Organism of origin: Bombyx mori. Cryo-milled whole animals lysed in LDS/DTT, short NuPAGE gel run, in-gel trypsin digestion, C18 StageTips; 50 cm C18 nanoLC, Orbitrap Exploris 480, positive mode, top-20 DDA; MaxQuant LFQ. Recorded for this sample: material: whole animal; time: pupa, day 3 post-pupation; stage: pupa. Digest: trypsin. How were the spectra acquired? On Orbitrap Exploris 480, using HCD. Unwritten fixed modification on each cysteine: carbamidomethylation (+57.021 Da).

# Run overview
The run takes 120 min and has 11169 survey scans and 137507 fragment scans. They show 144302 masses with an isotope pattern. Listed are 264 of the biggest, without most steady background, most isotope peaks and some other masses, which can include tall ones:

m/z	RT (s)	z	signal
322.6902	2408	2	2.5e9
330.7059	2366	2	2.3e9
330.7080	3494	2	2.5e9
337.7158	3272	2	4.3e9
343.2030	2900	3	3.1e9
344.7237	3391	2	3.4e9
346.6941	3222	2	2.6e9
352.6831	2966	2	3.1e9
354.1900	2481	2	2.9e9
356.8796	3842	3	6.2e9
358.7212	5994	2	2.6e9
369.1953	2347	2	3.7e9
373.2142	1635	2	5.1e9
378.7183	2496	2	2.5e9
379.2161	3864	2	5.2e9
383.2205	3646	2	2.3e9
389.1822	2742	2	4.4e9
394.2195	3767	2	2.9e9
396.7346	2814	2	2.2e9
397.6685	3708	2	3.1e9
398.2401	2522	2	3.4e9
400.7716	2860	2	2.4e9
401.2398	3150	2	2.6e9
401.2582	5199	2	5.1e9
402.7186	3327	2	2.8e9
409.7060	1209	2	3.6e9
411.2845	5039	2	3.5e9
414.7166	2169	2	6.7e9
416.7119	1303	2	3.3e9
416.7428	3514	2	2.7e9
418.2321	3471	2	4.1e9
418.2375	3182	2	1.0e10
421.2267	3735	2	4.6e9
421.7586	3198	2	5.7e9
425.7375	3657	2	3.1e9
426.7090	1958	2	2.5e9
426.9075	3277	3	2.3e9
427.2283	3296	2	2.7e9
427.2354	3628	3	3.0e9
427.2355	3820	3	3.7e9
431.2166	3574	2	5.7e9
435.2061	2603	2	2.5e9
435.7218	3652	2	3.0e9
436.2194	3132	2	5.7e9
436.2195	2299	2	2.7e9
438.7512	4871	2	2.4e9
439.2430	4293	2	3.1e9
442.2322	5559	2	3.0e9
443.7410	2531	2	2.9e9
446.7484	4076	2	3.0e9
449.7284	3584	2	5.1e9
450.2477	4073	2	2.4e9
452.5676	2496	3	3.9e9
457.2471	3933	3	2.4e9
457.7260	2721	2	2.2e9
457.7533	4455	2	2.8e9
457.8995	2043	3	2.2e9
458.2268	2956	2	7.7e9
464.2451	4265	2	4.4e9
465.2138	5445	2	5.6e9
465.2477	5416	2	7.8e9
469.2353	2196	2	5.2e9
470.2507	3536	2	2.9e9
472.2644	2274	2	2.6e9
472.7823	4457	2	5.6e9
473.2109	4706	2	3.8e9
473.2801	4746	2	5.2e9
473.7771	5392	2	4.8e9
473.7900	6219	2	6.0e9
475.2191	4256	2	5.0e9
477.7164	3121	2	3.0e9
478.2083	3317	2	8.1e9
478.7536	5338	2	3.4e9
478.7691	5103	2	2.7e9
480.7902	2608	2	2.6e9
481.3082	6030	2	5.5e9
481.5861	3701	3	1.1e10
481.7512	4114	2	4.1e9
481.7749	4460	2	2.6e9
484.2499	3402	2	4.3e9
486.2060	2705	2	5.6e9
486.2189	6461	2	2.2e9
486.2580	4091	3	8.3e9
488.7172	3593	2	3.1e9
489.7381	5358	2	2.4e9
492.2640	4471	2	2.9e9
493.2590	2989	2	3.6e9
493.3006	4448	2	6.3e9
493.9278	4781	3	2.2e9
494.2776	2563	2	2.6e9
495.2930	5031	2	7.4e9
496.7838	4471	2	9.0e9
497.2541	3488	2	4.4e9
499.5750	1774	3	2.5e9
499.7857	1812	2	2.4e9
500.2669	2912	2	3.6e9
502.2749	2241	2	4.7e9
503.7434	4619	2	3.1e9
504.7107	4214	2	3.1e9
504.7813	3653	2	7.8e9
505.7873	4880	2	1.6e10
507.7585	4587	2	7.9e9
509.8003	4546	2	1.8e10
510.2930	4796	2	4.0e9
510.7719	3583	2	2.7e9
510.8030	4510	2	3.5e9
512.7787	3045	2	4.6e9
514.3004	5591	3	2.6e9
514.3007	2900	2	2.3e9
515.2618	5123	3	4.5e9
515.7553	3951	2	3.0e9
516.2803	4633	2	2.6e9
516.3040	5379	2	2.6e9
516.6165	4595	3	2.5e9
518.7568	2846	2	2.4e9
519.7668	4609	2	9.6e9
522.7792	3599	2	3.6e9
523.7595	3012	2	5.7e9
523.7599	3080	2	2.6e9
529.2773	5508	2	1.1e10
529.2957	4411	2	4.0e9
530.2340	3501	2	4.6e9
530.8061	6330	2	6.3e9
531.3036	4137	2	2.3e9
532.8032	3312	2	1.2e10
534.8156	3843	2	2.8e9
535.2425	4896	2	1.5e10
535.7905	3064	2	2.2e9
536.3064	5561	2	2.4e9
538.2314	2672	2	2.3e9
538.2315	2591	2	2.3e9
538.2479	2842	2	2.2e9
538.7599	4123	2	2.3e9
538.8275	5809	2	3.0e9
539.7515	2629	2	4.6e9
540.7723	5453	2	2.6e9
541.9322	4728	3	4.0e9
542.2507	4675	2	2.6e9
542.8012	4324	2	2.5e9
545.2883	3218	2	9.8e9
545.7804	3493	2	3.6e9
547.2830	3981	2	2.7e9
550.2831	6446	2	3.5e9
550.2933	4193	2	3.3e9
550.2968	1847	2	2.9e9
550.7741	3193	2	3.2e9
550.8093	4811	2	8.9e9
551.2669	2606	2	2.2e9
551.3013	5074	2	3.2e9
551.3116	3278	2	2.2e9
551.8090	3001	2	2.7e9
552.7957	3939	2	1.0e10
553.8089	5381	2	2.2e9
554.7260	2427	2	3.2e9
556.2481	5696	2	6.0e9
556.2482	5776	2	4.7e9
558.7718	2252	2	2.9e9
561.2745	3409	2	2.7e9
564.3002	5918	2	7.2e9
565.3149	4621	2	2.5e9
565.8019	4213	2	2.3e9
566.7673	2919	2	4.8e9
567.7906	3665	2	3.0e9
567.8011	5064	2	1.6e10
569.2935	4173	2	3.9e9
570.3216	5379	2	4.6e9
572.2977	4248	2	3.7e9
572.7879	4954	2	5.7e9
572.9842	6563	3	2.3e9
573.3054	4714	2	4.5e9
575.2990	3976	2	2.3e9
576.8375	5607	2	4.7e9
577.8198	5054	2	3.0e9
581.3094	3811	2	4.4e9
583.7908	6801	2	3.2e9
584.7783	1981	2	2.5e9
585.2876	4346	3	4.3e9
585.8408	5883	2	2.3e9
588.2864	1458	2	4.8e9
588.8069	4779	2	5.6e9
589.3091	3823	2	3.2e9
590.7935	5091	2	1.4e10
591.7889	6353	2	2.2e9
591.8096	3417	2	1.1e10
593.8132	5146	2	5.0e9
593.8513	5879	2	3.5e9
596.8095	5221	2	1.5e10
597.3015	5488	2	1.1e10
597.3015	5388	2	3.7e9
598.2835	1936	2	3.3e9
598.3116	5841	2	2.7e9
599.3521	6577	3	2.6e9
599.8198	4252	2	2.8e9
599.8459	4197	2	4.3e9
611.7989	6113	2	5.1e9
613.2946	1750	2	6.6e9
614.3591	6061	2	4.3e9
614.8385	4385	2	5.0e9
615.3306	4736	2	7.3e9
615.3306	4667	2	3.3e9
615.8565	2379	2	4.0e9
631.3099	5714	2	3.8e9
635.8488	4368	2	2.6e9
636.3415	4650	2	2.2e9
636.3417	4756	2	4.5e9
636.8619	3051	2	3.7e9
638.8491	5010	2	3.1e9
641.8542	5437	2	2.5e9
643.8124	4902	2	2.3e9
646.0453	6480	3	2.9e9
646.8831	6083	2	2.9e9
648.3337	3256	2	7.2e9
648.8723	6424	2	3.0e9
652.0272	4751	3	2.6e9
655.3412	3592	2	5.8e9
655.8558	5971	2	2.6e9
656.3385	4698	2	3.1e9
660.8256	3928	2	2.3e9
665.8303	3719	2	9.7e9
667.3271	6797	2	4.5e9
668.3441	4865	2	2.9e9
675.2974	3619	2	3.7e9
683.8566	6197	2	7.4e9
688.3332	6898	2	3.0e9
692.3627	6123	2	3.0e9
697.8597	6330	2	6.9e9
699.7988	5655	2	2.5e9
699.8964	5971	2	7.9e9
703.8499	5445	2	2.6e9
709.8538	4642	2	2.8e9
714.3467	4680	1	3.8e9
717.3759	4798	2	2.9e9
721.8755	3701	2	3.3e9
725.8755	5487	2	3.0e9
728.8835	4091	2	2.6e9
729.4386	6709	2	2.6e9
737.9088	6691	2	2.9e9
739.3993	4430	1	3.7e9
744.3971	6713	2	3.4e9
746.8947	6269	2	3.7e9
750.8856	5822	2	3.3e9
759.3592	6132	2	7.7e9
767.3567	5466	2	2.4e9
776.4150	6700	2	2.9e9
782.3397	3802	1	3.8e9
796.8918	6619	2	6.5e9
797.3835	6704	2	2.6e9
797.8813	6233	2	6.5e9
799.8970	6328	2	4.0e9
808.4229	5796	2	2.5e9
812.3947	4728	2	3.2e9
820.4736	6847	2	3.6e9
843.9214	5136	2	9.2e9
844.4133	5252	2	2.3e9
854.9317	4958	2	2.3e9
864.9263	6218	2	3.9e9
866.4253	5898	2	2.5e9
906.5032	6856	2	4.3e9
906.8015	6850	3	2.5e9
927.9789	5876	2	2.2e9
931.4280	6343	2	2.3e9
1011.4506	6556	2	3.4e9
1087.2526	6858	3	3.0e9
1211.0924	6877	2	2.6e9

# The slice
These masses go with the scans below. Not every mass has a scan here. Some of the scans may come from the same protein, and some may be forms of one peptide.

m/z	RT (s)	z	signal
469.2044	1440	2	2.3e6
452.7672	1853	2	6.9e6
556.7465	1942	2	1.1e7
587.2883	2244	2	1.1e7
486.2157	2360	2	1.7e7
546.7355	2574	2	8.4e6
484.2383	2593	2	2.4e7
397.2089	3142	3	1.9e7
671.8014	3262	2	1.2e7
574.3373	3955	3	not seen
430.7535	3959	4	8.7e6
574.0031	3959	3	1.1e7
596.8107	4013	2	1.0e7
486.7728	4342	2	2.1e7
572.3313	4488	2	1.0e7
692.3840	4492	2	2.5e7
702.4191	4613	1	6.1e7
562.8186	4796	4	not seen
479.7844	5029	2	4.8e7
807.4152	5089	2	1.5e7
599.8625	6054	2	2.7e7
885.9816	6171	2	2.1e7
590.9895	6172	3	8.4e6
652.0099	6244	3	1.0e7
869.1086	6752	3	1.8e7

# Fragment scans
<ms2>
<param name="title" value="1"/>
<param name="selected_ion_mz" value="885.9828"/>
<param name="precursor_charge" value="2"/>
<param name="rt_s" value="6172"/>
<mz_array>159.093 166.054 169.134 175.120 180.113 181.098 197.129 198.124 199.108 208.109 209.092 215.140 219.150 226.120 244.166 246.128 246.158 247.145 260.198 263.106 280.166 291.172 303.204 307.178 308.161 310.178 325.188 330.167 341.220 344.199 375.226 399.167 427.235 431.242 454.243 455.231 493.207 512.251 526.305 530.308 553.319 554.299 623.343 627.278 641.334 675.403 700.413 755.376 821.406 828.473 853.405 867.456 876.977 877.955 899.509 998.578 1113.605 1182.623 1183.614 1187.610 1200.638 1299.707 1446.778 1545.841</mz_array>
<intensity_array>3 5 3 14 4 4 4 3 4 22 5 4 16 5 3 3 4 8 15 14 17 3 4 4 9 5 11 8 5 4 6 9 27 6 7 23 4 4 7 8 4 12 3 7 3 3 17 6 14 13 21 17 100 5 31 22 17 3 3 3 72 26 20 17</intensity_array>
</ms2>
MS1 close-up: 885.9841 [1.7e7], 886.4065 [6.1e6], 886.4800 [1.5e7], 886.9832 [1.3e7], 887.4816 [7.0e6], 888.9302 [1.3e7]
Candidates, best first:
- QPVFVSDVAQGIVNAAR, confident
Protein: NADH dehydrogenase [ubiquinone] 1 alpha subcomplex subunit 9, mitochondrial (101738045, A0A8R2AJB3)
Labelled peaks:
ion	m/z
internal PV-28	169.134
y1	175.120
internal PV	197.129
a2	198.124
b2-18	208.109
b2-17	209.092
internal VF-28	219.150
b2	226.120
y2	246.158
internal VF	247.145
b3-18	307.178
b3-17	308.161
b3	325.188
internal PVF	344.199
y4	431.242
b4-18	454.243
b4-17	455.231
y5	530.308
b5-18	553.319
b5-17	554.299
b6-17	641.334
y7	700.413
b7-18	755.376
y8	828.473
precursor-18^2	876.977
y9	899.509
y10	998.578
y11	1113.605
y12-18	1182.623
y12-17	1183.614
y12	1200.638
y13	1299.707
y14	1446.778
y15	1545.841

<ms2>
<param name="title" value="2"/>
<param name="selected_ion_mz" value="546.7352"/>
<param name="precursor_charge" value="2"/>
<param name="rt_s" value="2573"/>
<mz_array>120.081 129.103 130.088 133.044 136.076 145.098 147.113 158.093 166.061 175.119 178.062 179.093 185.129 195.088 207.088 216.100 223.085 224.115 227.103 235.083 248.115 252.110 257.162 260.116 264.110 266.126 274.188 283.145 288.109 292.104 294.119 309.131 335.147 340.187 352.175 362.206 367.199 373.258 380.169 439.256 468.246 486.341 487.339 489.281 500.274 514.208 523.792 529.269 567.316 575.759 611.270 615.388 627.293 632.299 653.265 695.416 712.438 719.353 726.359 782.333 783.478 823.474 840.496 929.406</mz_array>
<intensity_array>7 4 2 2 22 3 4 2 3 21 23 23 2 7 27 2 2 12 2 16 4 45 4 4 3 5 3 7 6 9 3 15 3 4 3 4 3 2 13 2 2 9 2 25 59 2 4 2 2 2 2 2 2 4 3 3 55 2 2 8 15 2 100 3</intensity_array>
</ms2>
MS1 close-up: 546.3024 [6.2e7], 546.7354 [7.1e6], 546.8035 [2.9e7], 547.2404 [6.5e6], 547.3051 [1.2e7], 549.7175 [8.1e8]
Candidates, best first:
- YFGNEDGYK, fairly confident
Protein: Mutated ebony protein (100270765, B7XDF7)
Labelled peaks:
ion	m/z
imm F	120.081
y1-18	129.103
y1-17	130.088
imm Y	136.076
y1	147.113
a2	283.145
y3	367.199
y5	611.270
y7	782.333
y8	929.406

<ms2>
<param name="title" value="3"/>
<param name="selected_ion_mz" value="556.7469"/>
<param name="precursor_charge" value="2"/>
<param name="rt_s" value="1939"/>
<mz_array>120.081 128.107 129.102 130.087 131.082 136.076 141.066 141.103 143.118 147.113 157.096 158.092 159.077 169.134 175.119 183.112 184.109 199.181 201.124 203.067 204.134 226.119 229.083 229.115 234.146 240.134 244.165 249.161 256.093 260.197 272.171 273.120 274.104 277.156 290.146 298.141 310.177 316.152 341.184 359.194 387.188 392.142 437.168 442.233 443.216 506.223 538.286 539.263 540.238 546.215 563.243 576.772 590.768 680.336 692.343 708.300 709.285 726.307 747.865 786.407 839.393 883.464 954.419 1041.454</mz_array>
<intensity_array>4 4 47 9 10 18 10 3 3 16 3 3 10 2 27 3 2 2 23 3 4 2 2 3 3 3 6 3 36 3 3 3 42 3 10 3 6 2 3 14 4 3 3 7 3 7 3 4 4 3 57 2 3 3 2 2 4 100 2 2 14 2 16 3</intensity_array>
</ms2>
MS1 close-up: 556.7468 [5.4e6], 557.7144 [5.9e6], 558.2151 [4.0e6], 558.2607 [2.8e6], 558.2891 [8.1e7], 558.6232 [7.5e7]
Candidates, best first:
- ASDIYGSEDR, confident
Protein: NADH dehydrogenase [ubiquinone] 1 alpha subcomplex subunit 9, mitochondrial (101738045, A0A8R2AJB3)
Labelled peaks:
ion	m/z
a2	131.082
imm Y	136.076
b2-18	141.066
y1-17	158.092
b2	159.077
y1	175.119
internal SD	203.067
internal IY-28	249.161
b3-18	256.093
y2-17	273.120
b3	274.104
internal IY	277.156
y2	290.146
internal SDI-18	298.141
internal SDI	316.152
a4	359.194
b4	387.188
internal YGSE	437.168
y4	506.223
y5-17	546.215
y5	563.243
y6-18	708.300
y6-17	709.285
y6	726.307
y7	839.393
y8	954.419
y9	1041.454

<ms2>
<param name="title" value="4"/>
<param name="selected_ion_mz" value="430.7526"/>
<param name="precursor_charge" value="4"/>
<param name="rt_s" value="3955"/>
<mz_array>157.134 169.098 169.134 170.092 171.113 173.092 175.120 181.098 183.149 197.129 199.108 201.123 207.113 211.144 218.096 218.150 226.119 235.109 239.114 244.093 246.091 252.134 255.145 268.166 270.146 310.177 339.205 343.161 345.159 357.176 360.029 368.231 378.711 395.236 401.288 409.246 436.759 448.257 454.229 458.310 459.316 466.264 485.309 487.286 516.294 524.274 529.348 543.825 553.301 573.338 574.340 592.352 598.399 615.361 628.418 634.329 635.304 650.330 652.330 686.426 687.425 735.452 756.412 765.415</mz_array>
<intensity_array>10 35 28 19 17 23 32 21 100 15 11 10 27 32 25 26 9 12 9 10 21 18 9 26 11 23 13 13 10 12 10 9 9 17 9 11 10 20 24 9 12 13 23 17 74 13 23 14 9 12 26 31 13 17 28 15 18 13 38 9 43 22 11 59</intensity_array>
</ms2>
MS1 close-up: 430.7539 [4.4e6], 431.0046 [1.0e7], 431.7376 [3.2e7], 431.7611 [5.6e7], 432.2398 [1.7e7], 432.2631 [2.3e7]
Candidates, best first:
- APVPTAPLTHHLGPLAK, confident
Protein: Mutated ebony protein (100270765, B7XDF7)
Labelled peaks:
ion	m/z
b2	169.098
y2-17	201.123
y2	218.150
internal PTA-18	252.134
b3	268.166
internal PTA	270.146
internal GPLA	339.205
y7^2	368.231
y11^3	395.236
y8^2	436.759
b5-18	448.257
b5	466.264
y5	485.309
y9^2	487.286
y10^2	543.825
y11^2	592.352
y6	598.399
y7	735.452

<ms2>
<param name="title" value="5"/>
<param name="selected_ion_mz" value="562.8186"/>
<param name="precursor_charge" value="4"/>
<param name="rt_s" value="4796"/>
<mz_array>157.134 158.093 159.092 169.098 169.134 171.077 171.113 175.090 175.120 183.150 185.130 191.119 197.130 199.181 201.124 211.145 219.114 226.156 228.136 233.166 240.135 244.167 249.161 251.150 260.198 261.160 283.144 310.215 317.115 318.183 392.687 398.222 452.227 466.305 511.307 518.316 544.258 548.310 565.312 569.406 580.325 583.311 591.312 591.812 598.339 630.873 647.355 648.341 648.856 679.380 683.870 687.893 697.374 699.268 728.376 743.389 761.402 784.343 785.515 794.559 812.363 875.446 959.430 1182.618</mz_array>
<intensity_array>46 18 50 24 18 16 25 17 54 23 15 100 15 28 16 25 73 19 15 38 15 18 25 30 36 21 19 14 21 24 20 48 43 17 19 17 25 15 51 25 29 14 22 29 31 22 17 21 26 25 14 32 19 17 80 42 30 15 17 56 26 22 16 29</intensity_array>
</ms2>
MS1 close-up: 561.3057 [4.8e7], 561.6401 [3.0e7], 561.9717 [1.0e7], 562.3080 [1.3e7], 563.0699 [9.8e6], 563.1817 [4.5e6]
Candidates, best first:
- FIHLSYLNAEEHPKPLVLK, confident
Protein: NADH dehydrogenase [ubiquinone] 1 alpha subcomplex subunit 9, mitochondrial (101738045, A0A8R2AJB3)
Labelled peaks:
ion	m/z
a2	233.166
y2	260.198
b2	261.160
internal PLV	310.215
b3	398.222
y8^2	466.305
b4	511.307
y5	569.406
b5-18	580.325
b5	598.339
y11^2	630.873
y12-17^2	679.380
y12^2	687.893
b6-18	743.389
b6	761.402
y7	794.559

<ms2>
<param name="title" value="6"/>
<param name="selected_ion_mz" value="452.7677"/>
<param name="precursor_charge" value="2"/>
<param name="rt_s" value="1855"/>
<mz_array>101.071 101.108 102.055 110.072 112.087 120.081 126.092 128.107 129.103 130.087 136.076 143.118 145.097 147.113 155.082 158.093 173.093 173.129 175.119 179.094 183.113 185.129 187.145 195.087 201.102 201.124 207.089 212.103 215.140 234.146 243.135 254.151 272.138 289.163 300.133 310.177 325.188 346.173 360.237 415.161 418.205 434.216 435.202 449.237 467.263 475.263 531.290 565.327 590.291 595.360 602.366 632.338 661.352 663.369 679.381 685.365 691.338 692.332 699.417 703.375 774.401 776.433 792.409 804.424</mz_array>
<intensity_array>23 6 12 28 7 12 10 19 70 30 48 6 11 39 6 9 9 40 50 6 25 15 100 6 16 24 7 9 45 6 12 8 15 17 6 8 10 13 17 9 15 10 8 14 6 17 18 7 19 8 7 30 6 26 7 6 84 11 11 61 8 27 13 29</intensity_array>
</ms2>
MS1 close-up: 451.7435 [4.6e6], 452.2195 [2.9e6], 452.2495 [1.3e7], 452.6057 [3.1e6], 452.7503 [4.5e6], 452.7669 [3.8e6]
Candidates, best first:
- KPNLAAYK, confident
Protein: NADH dehydrogenase [ubiquinone] 1 alpha subcomplex subunit 9, mitochondrial (101738045, A0A8R2AJB3)
Labelled peaks:
ion	m/z
a1	101.108
y1-18	129.103
y1-17	130.087
imm Y	136.076
y1	147.113
b5-17^2	254.151
y2	310.177
b6	595.360
y6	679.381
y7	776.433

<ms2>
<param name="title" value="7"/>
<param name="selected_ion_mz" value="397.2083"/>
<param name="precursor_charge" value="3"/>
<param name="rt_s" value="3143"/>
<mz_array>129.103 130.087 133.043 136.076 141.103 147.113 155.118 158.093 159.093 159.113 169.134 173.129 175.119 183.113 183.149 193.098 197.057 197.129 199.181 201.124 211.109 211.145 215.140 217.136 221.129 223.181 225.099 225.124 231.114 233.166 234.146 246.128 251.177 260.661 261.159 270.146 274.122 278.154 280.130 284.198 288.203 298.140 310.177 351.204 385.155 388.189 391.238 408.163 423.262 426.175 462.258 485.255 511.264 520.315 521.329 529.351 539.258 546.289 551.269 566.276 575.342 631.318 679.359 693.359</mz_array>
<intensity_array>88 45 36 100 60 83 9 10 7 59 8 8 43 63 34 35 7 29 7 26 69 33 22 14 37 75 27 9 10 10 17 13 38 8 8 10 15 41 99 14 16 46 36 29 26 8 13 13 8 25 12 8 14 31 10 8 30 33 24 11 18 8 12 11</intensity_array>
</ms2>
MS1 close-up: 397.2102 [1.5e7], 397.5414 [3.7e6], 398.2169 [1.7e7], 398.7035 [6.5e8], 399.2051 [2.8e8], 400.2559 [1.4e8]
Candidates, best first:
- SHSNLMPLYK, fairly confident
Protein: NADH dehydrogenase [ubiquinone] 1 alpha subcomplex subunit 9, mitochondrial (101738045, A0A8R2AJB3)
Labelled peaks:
ion	m/z
y1-18	129.103
y1-17	130.087
imm Y	136.076
y1	147.113
b2	225.099
y4^2	260.661
y2	310.177
b4-18	408.163
y3	423.262
b4	426.175
a5	511.264
y4	520.315
b5	539.258

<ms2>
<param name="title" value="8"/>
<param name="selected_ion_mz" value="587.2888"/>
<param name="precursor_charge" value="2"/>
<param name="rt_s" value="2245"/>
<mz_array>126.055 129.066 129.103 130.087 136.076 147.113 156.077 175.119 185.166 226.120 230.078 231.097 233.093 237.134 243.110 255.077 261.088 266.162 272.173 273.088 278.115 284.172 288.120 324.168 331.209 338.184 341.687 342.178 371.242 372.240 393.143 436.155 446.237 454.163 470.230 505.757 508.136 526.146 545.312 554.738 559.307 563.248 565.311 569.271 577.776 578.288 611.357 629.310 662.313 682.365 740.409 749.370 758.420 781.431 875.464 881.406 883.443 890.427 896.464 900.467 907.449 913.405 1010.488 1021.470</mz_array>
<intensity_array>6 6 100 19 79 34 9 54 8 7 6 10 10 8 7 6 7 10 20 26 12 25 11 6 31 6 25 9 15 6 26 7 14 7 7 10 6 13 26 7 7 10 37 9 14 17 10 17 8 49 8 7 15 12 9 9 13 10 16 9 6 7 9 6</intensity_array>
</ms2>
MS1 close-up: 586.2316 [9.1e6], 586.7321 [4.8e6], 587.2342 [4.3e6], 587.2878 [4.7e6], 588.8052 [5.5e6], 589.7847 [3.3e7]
Candidates, best first:
- YNDVHVDGVR, confident
Protein: NADH dehydrogenase [ubiquinone] 1 alpha subcomplex subunit 9, mitochondrial (101738045, A0A8R2AJB3)
Labelled peaks:
ion	m/z
imm Y	136.076
y1	175.119
b2-17	261.088
b2	278.115
y3	331.209
y6^2	341.687
b3	393.143
y4	446.237
y9^2	505.757
y5	545.312
precursor-18^2	578.288
y6	682.365
y7	781.431
y8	896.464

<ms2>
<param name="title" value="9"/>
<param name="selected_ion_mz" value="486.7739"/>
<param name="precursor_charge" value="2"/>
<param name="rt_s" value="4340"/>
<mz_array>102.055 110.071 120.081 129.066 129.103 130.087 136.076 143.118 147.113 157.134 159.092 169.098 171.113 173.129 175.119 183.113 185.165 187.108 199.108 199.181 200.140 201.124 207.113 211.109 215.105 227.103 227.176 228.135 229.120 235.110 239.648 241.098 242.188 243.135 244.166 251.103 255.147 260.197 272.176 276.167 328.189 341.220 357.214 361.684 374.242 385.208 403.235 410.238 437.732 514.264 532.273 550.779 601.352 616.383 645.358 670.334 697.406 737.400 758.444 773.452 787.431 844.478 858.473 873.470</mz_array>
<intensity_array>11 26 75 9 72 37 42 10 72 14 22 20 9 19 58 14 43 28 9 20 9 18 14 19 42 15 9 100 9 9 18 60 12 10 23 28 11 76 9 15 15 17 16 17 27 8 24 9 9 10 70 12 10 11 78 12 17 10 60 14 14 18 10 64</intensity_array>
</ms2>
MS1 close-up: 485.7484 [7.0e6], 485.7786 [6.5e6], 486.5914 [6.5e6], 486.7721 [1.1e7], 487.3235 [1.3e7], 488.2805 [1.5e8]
Candidates, best first:
- VDLLEVER, confident
Protein: Mutated ebony protein (100270765, B7XDF7)
Labelled peaks:
ion	m/z
imm E	102.055
y1	175.119
a2	187.108
b2	215.105
b3	328.189
y3	403.235
y4-18	514.264
y4	532.273
y5	645.358
y6	758.444
y7	873.470

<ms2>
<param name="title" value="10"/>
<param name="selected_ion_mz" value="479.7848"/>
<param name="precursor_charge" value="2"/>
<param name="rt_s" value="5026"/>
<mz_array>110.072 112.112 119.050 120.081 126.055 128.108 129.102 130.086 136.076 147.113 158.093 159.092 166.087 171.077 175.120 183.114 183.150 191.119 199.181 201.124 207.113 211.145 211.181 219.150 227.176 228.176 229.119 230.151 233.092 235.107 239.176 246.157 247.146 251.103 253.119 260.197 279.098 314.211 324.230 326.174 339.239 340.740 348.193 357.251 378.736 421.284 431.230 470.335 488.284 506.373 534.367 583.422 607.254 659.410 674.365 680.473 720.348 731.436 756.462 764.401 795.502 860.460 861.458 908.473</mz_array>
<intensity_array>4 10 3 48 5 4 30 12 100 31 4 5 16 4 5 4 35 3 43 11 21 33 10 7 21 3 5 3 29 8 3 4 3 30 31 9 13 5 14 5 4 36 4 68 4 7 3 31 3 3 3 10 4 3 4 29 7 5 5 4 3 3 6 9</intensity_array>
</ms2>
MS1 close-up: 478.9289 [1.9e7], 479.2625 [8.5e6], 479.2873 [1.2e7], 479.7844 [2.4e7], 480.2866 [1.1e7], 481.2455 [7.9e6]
Candidates, best first:
- YDPILPLK, confident
Protein: NADH dehydrogenase [ubiquinone] 1 alpha subcomplex subunit 9, mitochondrial (101738045, A0A8R2AJB3)
Labelled peaks:
ion	m/z
y1-18	129.102
y1-17	130.086
imm Y	136.076
y1	147.113
internal PI-28	183.150
internal IL-28	199.181
internal PI	211.145
internal IL	227.176
a2	251.103
y2	260.197
b2	279.098
internal PIL	324.230
internal DPI	326.174
y3-18	339.239
y6^2	340.740
y3	357.251
internal PILP	421.284
y4	470.335
internal PILPL	534.367
y5	583.422
y6	680.473
y7	795.502

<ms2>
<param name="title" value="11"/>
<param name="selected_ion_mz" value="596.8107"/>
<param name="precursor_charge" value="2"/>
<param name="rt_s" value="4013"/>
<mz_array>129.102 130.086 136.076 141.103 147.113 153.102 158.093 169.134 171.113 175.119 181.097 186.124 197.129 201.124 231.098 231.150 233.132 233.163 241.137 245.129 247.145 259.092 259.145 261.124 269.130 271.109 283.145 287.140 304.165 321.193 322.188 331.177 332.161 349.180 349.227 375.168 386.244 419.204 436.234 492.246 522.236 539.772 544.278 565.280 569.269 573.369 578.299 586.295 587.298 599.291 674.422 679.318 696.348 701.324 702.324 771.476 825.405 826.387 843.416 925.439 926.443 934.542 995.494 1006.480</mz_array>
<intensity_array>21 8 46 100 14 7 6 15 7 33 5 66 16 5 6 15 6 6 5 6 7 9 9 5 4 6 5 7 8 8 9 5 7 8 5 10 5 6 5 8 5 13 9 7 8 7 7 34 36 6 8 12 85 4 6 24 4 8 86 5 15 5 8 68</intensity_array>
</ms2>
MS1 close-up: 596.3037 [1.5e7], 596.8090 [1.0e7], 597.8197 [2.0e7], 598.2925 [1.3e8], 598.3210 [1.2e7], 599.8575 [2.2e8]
Candidates, best first:
- EEYPTATIIR, fairly confident
Protein: NADH dehydrogenase [ubiquinone] 1 alpha subcomplex subunit 9, mitochondrial (101738045, A0A8R2AJB3)
Labelled peaks:
ion	m/z
imm Y	136.076
y1-17	158.093
y1	175.119
a2	231.098
b2	259.092
y7^2	386.244
y5	573.369
y6	674.422
y7	771.476
y8	934.542

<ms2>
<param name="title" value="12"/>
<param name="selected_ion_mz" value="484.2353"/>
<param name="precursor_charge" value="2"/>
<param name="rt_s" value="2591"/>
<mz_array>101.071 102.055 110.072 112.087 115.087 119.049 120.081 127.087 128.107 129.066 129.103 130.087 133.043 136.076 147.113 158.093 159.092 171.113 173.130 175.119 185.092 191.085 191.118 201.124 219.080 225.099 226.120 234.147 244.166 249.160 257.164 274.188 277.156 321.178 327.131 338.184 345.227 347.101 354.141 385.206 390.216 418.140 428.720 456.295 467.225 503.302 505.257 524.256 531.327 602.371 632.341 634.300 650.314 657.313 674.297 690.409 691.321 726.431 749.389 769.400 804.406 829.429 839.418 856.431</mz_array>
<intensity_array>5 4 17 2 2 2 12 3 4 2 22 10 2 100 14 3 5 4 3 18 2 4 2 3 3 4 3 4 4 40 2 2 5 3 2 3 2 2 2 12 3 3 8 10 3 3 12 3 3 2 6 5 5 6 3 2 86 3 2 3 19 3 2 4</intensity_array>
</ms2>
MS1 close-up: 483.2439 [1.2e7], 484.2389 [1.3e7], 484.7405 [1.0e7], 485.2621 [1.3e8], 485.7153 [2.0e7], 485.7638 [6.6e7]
Candidates, best first:
- YLGECAVR, fairly confident
Protein: NADH dehydrogenase [ubiquinone] 1 alpha subcomplex subunit 9, mitochondrial (101738045, A0A8R2AJB3)
Labelled peaks:
ion	m/z
imm E	102.055
imm R-17	112.087
imm C(cam)	133.043
imm Y	136.076
y1-17	158.093
internal LG	171.113
y1	175.119
a2	249.160
y2-17	257.164
y2	274.188
b2	277.156
y3	345.227
internal GEC	347.101
internal GECA	418.140
y4	505.257
y5	634.300
y6-17	674.297
y6	691.321
y7	804.406

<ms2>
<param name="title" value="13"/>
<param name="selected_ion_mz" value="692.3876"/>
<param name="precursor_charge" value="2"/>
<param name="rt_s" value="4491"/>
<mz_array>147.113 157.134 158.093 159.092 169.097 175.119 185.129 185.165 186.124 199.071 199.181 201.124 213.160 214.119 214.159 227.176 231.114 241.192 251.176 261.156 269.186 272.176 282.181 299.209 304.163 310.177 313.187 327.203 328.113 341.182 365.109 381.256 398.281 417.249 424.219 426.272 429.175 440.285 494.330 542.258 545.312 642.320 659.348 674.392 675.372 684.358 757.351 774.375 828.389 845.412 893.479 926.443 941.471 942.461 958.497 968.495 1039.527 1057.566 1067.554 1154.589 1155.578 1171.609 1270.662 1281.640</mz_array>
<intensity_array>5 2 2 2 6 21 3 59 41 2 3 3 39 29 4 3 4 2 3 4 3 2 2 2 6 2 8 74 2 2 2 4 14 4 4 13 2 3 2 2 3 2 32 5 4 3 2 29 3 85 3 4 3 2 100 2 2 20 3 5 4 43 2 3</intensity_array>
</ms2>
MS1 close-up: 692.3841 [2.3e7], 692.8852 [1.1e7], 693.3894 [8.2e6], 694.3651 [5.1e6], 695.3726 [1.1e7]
Candidates, best first:
- LVNVLADNQIER, confident
Protein: Mutated ebony protein (100270765, B7XDF7)
Labelled peaks:
ion	m/z
internal LA-28	157.134
y1-17	158.093
y1	175.119
internal LA	185.129
a2	185.165
internal VN-28	186.124
b2	213.160
internal VN	214.119
a3	299.209
y2	304.163
b3-17	310.177
internal VNV	313.187
b3	327.203
y3	417.249
b4	426.272
internal ADNQ	429.175
y5-17	642.320
y5	659.348
y6-17	757.351
y6	774.375
y7-17	828.389
y7	845.412
y8-17	941.471
y8	958.497
y9	1057.566
y10-17	1154.589
y10	1171.609

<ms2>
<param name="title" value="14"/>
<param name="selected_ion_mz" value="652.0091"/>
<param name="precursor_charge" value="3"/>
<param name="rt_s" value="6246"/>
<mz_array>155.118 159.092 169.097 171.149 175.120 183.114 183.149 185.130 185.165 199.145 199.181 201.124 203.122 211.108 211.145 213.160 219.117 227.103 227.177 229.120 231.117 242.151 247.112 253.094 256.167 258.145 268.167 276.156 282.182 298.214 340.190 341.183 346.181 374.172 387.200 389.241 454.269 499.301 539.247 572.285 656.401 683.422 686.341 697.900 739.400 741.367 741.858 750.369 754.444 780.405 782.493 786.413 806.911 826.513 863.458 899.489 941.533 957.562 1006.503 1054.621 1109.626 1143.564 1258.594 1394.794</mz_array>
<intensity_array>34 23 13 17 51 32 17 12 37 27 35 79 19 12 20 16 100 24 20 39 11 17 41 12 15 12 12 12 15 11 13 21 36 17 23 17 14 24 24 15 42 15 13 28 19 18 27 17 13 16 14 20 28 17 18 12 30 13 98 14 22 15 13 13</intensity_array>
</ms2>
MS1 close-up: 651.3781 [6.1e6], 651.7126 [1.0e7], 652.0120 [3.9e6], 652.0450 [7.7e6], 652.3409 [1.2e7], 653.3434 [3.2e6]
Candidates, best first:
- EVILQLDHPEFFVPDR, confident
Protein: CCR4-NOT transcription complex subunit 1 (A0A8R2C9T8)
Labelled peaks:
ion	m/z
y1	175.120
a2	201.124
b2-18	211.108
b2	229.120
internal PEF	374.172
y3	387.200
y9^2	572.285
y11^2	686.341
y12-18^2	741.367
y12-17^2	741.858
y12^2	750.369
y6	780.405
y13^2	806.911
y14^2	863.458
y8	1006.503
y9	1143.564
y10	1258.594
Probable second peptide in the scan: M[Oxidation]VVVLPDKIDGLPAVLEK (3+), giving b2 247.112, y2 276.156, b3 346.181, y3 389.241, y6 656.401, y9 941.533, y10 1054.621, y13 1394.794

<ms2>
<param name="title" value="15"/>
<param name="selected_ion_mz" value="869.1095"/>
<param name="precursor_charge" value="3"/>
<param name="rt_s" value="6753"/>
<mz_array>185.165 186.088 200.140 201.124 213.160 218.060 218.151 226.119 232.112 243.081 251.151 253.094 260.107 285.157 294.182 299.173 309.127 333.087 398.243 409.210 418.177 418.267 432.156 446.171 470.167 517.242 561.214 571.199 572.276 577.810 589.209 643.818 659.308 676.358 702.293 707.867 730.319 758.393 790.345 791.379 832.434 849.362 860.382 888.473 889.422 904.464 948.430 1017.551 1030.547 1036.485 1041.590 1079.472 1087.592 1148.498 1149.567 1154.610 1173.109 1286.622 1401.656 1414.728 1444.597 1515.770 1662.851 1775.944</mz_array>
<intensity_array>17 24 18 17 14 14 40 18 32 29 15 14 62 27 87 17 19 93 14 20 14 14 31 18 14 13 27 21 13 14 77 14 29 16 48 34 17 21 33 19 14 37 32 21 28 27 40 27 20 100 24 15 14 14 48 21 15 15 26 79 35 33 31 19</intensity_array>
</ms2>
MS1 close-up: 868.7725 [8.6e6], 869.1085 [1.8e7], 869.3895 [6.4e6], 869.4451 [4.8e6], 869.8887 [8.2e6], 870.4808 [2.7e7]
Candidates, best first:
- VCGDLGQVLFTPYHLLDEESIAK as its M+1 isotope, confident
Protein: NADH dehydrogenase [ubiquinone] 1 alpha subcomplex subunit 9, mitochondrial (101738045, A0A8R2AJB3)
Labelled peaks:
ion	m/z
y2-18	200.140
y2-17	201.124
y2	218.151
a2	232.112
b2	260.107
internal GQV	285.157
internal LGQ	299.173
internal CGD	333.087
internal LGQV	398.243
y4	418.267
b4	432.156
internal CGDL	446.171
y10^2	577.810
y6	676.358
y12^2	707.867
b7	730.319
y13^2	758.393
y7	791.379
y15^2	888.473
y8	904.464
y9	1017.551
y18^2	1030.547
y10	1154.610
y21^2	1173.109
y12	1414.728
y13	1515.770
y14	1662.851
y15	1775.944

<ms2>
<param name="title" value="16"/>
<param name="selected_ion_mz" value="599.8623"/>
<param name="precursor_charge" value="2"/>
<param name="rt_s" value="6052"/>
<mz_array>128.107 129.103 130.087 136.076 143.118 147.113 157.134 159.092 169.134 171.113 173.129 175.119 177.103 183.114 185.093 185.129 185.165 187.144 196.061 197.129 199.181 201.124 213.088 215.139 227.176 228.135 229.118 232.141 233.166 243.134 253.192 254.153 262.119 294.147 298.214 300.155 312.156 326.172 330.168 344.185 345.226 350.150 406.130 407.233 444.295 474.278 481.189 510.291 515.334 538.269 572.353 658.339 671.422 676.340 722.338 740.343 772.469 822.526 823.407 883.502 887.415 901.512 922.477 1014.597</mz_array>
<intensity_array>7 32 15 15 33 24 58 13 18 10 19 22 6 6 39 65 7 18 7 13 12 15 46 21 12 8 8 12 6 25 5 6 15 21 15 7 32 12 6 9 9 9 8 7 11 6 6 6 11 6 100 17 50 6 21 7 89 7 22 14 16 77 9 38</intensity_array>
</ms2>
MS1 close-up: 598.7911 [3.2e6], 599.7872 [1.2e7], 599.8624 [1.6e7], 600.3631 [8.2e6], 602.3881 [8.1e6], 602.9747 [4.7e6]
Candidates, best first:
- ALLETVGAVLGR, confident
Protein: Mutated ebony protein (100270765, B7XDF7)
Labelled peaks:
ion	m/z
internal AV-28	143.118
a2	157.134
internal AV	171.113
internal TV-28	173.129
y1	175.119
internal TV-18	183.114
b2	185.129
internal LL-28	199.181
internal TV	201.124
internal LE-28	215.139
internal LL	227.176
internal VGA	228.135
y2	232.141
internal LE	243.134
b3	298.214
internal LET-18	326.172
internal ETV	330.168
internal LET	344.185
y3	345.226
y4	444.295
b5-18	510.291
y5	515.334
y6	572.353
y7	671.422
y8	772.469
y9-18	883.502
y9	901.512
y10	1014.597
Probable second peptide in the scan: DPVFWM[Oxidation]IM[Oxidation]K (2+), giving y1 147.113, b2 213.088, y2 294.147, b3 312.156, y3 407.233, y5 740.343, y6 887.415

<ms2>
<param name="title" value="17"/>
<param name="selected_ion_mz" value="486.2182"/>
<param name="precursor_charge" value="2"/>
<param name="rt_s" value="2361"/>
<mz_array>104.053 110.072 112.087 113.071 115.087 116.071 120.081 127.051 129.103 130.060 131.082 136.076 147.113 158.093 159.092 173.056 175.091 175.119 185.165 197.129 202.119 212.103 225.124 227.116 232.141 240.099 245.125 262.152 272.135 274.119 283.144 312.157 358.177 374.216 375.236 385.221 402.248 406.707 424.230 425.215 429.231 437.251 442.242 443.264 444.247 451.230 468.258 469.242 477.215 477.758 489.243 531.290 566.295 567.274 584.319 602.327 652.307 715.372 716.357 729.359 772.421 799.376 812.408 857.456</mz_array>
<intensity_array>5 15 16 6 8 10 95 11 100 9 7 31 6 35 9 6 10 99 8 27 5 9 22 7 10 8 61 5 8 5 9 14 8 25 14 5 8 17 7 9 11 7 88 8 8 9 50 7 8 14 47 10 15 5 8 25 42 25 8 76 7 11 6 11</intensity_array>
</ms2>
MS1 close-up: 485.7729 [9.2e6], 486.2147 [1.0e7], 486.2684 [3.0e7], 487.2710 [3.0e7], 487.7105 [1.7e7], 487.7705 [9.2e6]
Candidates, best first:
- GDFYDAQR, tentative
Protein: NADH dehydrogenase [ubiquinone] 1 alpha subcomplex subunit 9, mitochondrial (101738045, A0A8R2AJB3), if the peptide is right
Labelled peaks:
ion	m/z
imm R-17	112.087
imm F	120.081
imm Y	136.076
y1-17	158.093
b2	173.056
y1	175.119
y4^2	245.125
y3	374.216
precursor-18^2	477.215
y4	489.243
y5	652.307
y6	799.376

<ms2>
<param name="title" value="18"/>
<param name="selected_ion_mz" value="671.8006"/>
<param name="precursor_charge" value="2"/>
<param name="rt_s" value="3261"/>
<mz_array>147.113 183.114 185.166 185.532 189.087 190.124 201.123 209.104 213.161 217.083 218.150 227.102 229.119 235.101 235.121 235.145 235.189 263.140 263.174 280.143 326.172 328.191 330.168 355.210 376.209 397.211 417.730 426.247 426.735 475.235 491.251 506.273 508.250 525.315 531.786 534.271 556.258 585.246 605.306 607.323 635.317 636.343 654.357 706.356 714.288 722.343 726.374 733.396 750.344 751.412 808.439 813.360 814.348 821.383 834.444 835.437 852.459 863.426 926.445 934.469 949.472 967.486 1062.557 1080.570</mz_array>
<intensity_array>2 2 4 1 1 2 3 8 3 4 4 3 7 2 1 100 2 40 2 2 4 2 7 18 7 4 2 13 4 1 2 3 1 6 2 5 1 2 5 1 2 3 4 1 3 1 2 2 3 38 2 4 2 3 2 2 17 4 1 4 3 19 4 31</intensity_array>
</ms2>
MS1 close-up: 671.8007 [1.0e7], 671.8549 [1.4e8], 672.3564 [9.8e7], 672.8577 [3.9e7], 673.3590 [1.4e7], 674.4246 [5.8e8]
Candidates, best first: unknown
Seems to contain ions of: YVLDTPEVAHAK (2+), giving y1 147.113, y2 218.150, b2 263.140, y3 355.210, y4 426.247, b4 491.251, y5 525.315, y6 654.357, y7 751.412, y8 852.459, y9 967.486, y10 1080.570

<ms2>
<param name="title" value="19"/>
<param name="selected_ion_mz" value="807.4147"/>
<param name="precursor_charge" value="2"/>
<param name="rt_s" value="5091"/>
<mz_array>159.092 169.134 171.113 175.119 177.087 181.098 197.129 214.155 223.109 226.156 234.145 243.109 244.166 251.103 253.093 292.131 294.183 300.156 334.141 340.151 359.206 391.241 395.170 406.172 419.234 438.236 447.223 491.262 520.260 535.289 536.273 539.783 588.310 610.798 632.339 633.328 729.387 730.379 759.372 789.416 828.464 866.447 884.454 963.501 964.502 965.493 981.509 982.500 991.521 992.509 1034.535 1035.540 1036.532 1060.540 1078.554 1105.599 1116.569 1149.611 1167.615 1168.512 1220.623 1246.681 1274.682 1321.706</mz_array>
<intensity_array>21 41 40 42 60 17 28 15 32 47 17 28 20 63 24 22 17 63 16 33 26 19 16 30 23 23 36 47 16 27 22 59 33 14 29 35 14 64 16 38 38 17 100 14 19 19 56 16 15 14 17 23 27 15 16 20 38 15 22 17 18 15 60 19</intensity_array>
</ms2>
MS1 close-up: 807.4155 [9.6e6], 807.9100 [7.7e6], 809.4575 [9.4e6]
Candidates, best first:
- LGEFPKPDPPPVYSA, confident
Protein: NADH dehydrogenase [ubiquinone] 1 alpha subcomplex subunit 9, mitochondrial (101738045, A0A8R2AJB3)
Labelled peaks:
ion	m/z
internal PV-28	169.134
b2	171.113
y2	177.087
internal PV	197.129
internal YS-28	223.109
internal PK	226.156
internal YS	251.103
internal PPV	294.183
b3	300.156
internal GEF	334.141
y3	340.151
internal PKPD	438.236
b4	447.223
b9^2	491.262
internal PKPDP	535.289
y5	536.273
b10^2	539.783
b11^2	588.310
internal PKPDPP	632.339
y6	633.328
y7	730.379
b8-18	866.447
b8	884.454
b9-18	963.501
b9	981.509
b10-18	1060.540
b10	1078.554
y11	1167.615
a12	1246.681
b12	1274.682

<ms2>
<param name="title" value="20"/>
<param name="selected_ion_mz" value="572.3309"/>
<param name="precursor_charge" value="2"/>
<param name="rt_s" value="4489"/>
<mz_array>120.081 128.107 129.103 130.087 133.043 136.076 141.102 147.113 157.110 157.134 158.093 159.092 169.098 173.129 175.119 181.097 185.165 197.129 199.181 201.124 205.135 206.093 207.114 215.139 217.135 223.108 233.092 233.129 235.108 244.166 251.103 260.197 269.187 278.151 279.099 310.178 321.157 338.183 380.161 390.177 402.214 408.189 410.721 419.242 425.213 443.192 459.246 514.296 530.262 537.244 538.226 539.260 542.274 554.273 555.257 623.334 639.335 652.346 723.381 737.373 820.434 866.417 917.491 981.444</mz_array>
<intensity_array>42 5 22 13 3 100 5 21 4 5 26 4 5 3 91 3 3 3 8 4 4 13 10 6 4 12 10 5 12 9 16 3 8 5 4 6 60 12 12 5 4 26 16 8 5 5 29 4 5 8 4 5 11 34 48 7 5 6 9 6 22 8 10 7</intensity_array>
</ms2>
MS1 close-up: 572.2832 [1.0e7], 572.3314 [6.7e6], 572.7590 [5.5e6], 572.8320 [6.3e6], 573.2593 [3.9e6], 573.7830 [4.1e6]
Candidates, best first:
- LLPPAISNYR, confident
Protein: Conserved oligomeric Golgi complex subunit 1 (101743825, A0A8R1WGZ2)
Labelled peaks:
ion	m/z
imm Y	136.076
internal PA-28	141.102
y1-18	157.110
y1-17	158.093
internal PA	169.098
internal IS-28	173.129
y1	175.119
a2	199.181
internal IS	201.124
y2-17	321.157
y2	338.183
y7^2	410.721
y8^2	459.246
y4	539.260
y5	652.346
y6	723.381
y7	820.434
y8	917.491

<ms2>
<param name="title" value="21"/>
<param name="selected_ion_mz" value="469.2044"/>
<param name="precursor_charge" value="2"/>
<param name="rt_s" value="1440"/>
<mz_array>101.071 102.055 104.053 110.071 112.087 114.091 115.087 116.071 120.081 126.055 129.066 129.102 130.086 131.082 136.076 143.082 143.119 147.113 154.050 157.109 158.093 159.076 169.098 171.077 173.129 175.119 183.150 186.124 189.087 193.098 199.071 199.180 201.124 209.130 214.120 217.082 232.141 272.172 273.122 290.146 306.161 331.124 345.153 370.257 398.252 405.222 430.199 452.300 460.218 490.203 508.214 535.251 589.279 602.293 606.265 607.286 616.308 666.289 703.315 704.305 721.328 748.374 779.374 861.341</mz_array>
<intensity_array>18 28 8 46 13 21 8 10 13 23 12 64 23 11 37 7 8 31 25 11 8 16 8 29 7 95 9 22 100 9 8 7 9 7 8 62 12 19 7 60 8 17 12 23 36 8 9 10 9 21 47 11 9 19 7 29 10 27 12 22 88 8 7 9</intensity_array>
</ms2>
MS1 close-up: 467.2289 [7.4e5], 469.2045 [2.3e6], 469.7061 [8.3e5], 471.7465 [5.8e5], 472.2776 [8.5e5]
Candidates, best first: unidentified

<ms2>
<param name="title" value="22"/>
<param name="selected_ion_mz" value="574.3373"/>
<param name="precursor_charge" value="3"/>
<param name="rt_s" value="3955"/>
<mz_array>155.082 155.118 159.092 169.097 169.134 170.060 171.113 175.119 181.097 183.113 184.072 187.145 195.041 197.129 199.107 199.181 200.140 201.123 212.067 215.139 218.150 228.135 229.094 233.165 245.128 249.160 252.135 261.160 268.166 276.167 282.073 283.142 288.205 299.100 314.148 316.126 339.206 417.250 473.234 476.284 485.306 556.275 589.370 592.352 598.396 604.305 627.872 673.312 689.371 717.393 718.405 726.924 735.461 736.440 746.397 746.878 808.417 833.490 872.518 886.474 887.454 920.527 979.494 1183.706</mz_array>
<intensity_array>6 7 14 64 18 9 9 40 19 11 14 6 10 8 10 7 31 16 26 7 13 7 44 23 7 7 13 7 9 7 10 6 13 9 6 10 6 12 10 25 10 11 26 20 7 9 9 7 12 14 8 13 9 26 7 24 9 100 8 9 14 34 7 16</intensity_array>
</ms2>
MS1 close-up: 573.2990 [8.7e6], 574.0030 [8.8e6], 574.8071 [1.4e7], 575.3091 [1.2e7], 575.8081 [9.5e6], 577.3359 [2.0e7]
Candidates, best first:
- APVPTAPLTHHLGPLAK as its M+1 isotope, confident
Protein: Mutated ebony protein (100270765, B7XDF7)
Labelled peaks:
ion	m/z
b2	169.097
y2-18	200.140
y2-17	201.123
y2	218.150
b3	268.166
internal GPLA	339.206
y5	485.306
y11^2	592.352
y6	598.396
y12^2	627.872
y14-17^2	718.405
y14^2	726.924
y7	735.461
y8	872.518
y11	1183.706

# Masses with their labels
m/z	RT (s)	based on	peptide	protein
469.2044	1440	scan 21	unlabelled	-
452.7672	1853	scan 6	KPNLAAYK	NADH dehydrogenase [ubiquinone] 1 alpha subcomplex subunit 9, mitochondrial (A0A8R2AJB3)
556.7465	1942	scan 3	ASDIYGSEDR	NADH dehydrogenase [ubiquinone] 1 alpha subcomplex subunit 9, mitochondrial (A0A8R2AJB3)
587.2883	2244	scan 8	YNDVHVDGVR	NADH dehydrogenase [ubiquinone] 1 alpha subcomplex subunit 9, mitochondrial (A0A8R2AJB3)
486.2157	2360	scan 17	GDFYDAQR (uncertain)	NADH dehydrogenase [ubiquinone] 1 alpha subcomplex subunit 9, mitochondrial (A0A8R2AJB3), if the peptide is right
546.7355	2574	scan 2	YFGNEDGYK	Mutated ebony protein (B7XDF7)
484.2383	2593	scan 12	YLGECAVR	NADH dehydrogenase [ubiquinone] 1 alpha subcomplex subunit 9, mitochondrial (A0A8R2AJB3)
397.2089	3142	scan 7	SHSNLMPLYK	NADH dehydrogenase [ubiquinone] 1 alpha subcomplex subunit 9, mitochondrial (A0A8R2AJB3)
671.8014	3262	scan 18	unlabelled	-
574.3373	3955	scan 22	APVPTAPLTHHLGPLAK as its M+1 isotope	Mutated ebony protein (B7XDF7)
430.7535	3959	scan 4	APVPTAPLTHHLGPLAK	Mutated ebony protein (B7XDF7)
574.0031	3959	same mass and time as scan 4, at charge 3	APVPTAPLTHHLGPLAK	Mutated ebony protein (B7XDF7)
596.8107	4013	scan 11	EEYPTATIIR	NADH dehydrogenase [ubiquinone] 1 alpha subcomplex subunit 9, mitochondrial (A0A8R2AJB3)
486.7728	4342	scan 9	VDLLEVER	Mutated ebony protein (B7XDF7)
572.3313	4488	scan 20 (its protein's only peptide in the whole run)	LLPPAISNYR	Conserved oligomeric Golgi complex subunit 1 (A0A8R1WGZ2) (rests on one peptide)
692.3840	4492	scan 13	LVNVLADNQIER	Mutated ebony protein (B7XDF7)
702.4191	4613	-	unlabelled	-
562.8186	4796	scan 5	FIHLSYLNAEEHPKPLVLK	NADH dehydrogenase [ubiquinone] 1 alpha subcomplex subunit 9, mitochondrial (A0A8R2AJB3)
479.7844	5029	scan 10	YDPILPLK	NADH dehydrogenase [ubiquinone] 1 alpha subcomplex subunit 9, mitochondrial (A0A8R2AJB3)
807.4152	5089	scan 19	LGEFPKPDPPPVYSA	NADH dehydrogenase [ubiquinone] 1 alpha subcomplex subunit 9, mitochondrial (A0A8R2AJB3)
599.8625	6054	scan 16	ALLETVGAVLGR	Mutated ebony protein (B7XDF7)
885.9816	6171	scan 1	QPVFVSDVAQGIVNAAR	NADH dehydrogenase [ubiquinone] 1 alpha subcomplex subunit 9, mitochondrial (A0A8R2AJB3)
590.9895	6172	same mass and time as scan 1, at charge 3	QPVFVSDVAQGIVNAAR	NADH dehydrogenase [ubiquinone] 1 alpha subcomplex subunit 9, mitochondrial (A0A8R2AJB3)
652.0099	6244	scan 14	EVILQLDHPEFFVPDR	CCR4-NOT transcription complex subunit 1 (A0A8R2C9T8)
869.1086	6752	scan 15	VCGDLGQVLFTPYHLLDEESIAK as its M+1 isotope	NADH dehydrogenase [ubiquinone] 1 alpha subcomplex subunit 9, mitochondrial (A0A8R2AJB3)

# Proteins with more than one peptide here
- Scans 1, 3, 5, 6, 7, 8, 10, 11, 12, 15 and 19: 11 peptides of NADH dehydrogenase [ubiquinone] 1 alpha subcomplex subunit 9, mitochondrial (101738045, A0A8R2AJB3). These scans cover residues 36-43, 97-119, 142-151, 165-183, 193-220, 231-240, 248-264, 310-317 and 385-399 of its 399 residues. Scan 17 may belong here too.
- Scans 2, 4, 9, 13, 16 and 22: 5 peptides of Mutated ebony protein (100270765, B7XDF7). These scans cover residues 15-31, 261-272, 320-328, 453-460 and 571-582 of its 691 residues.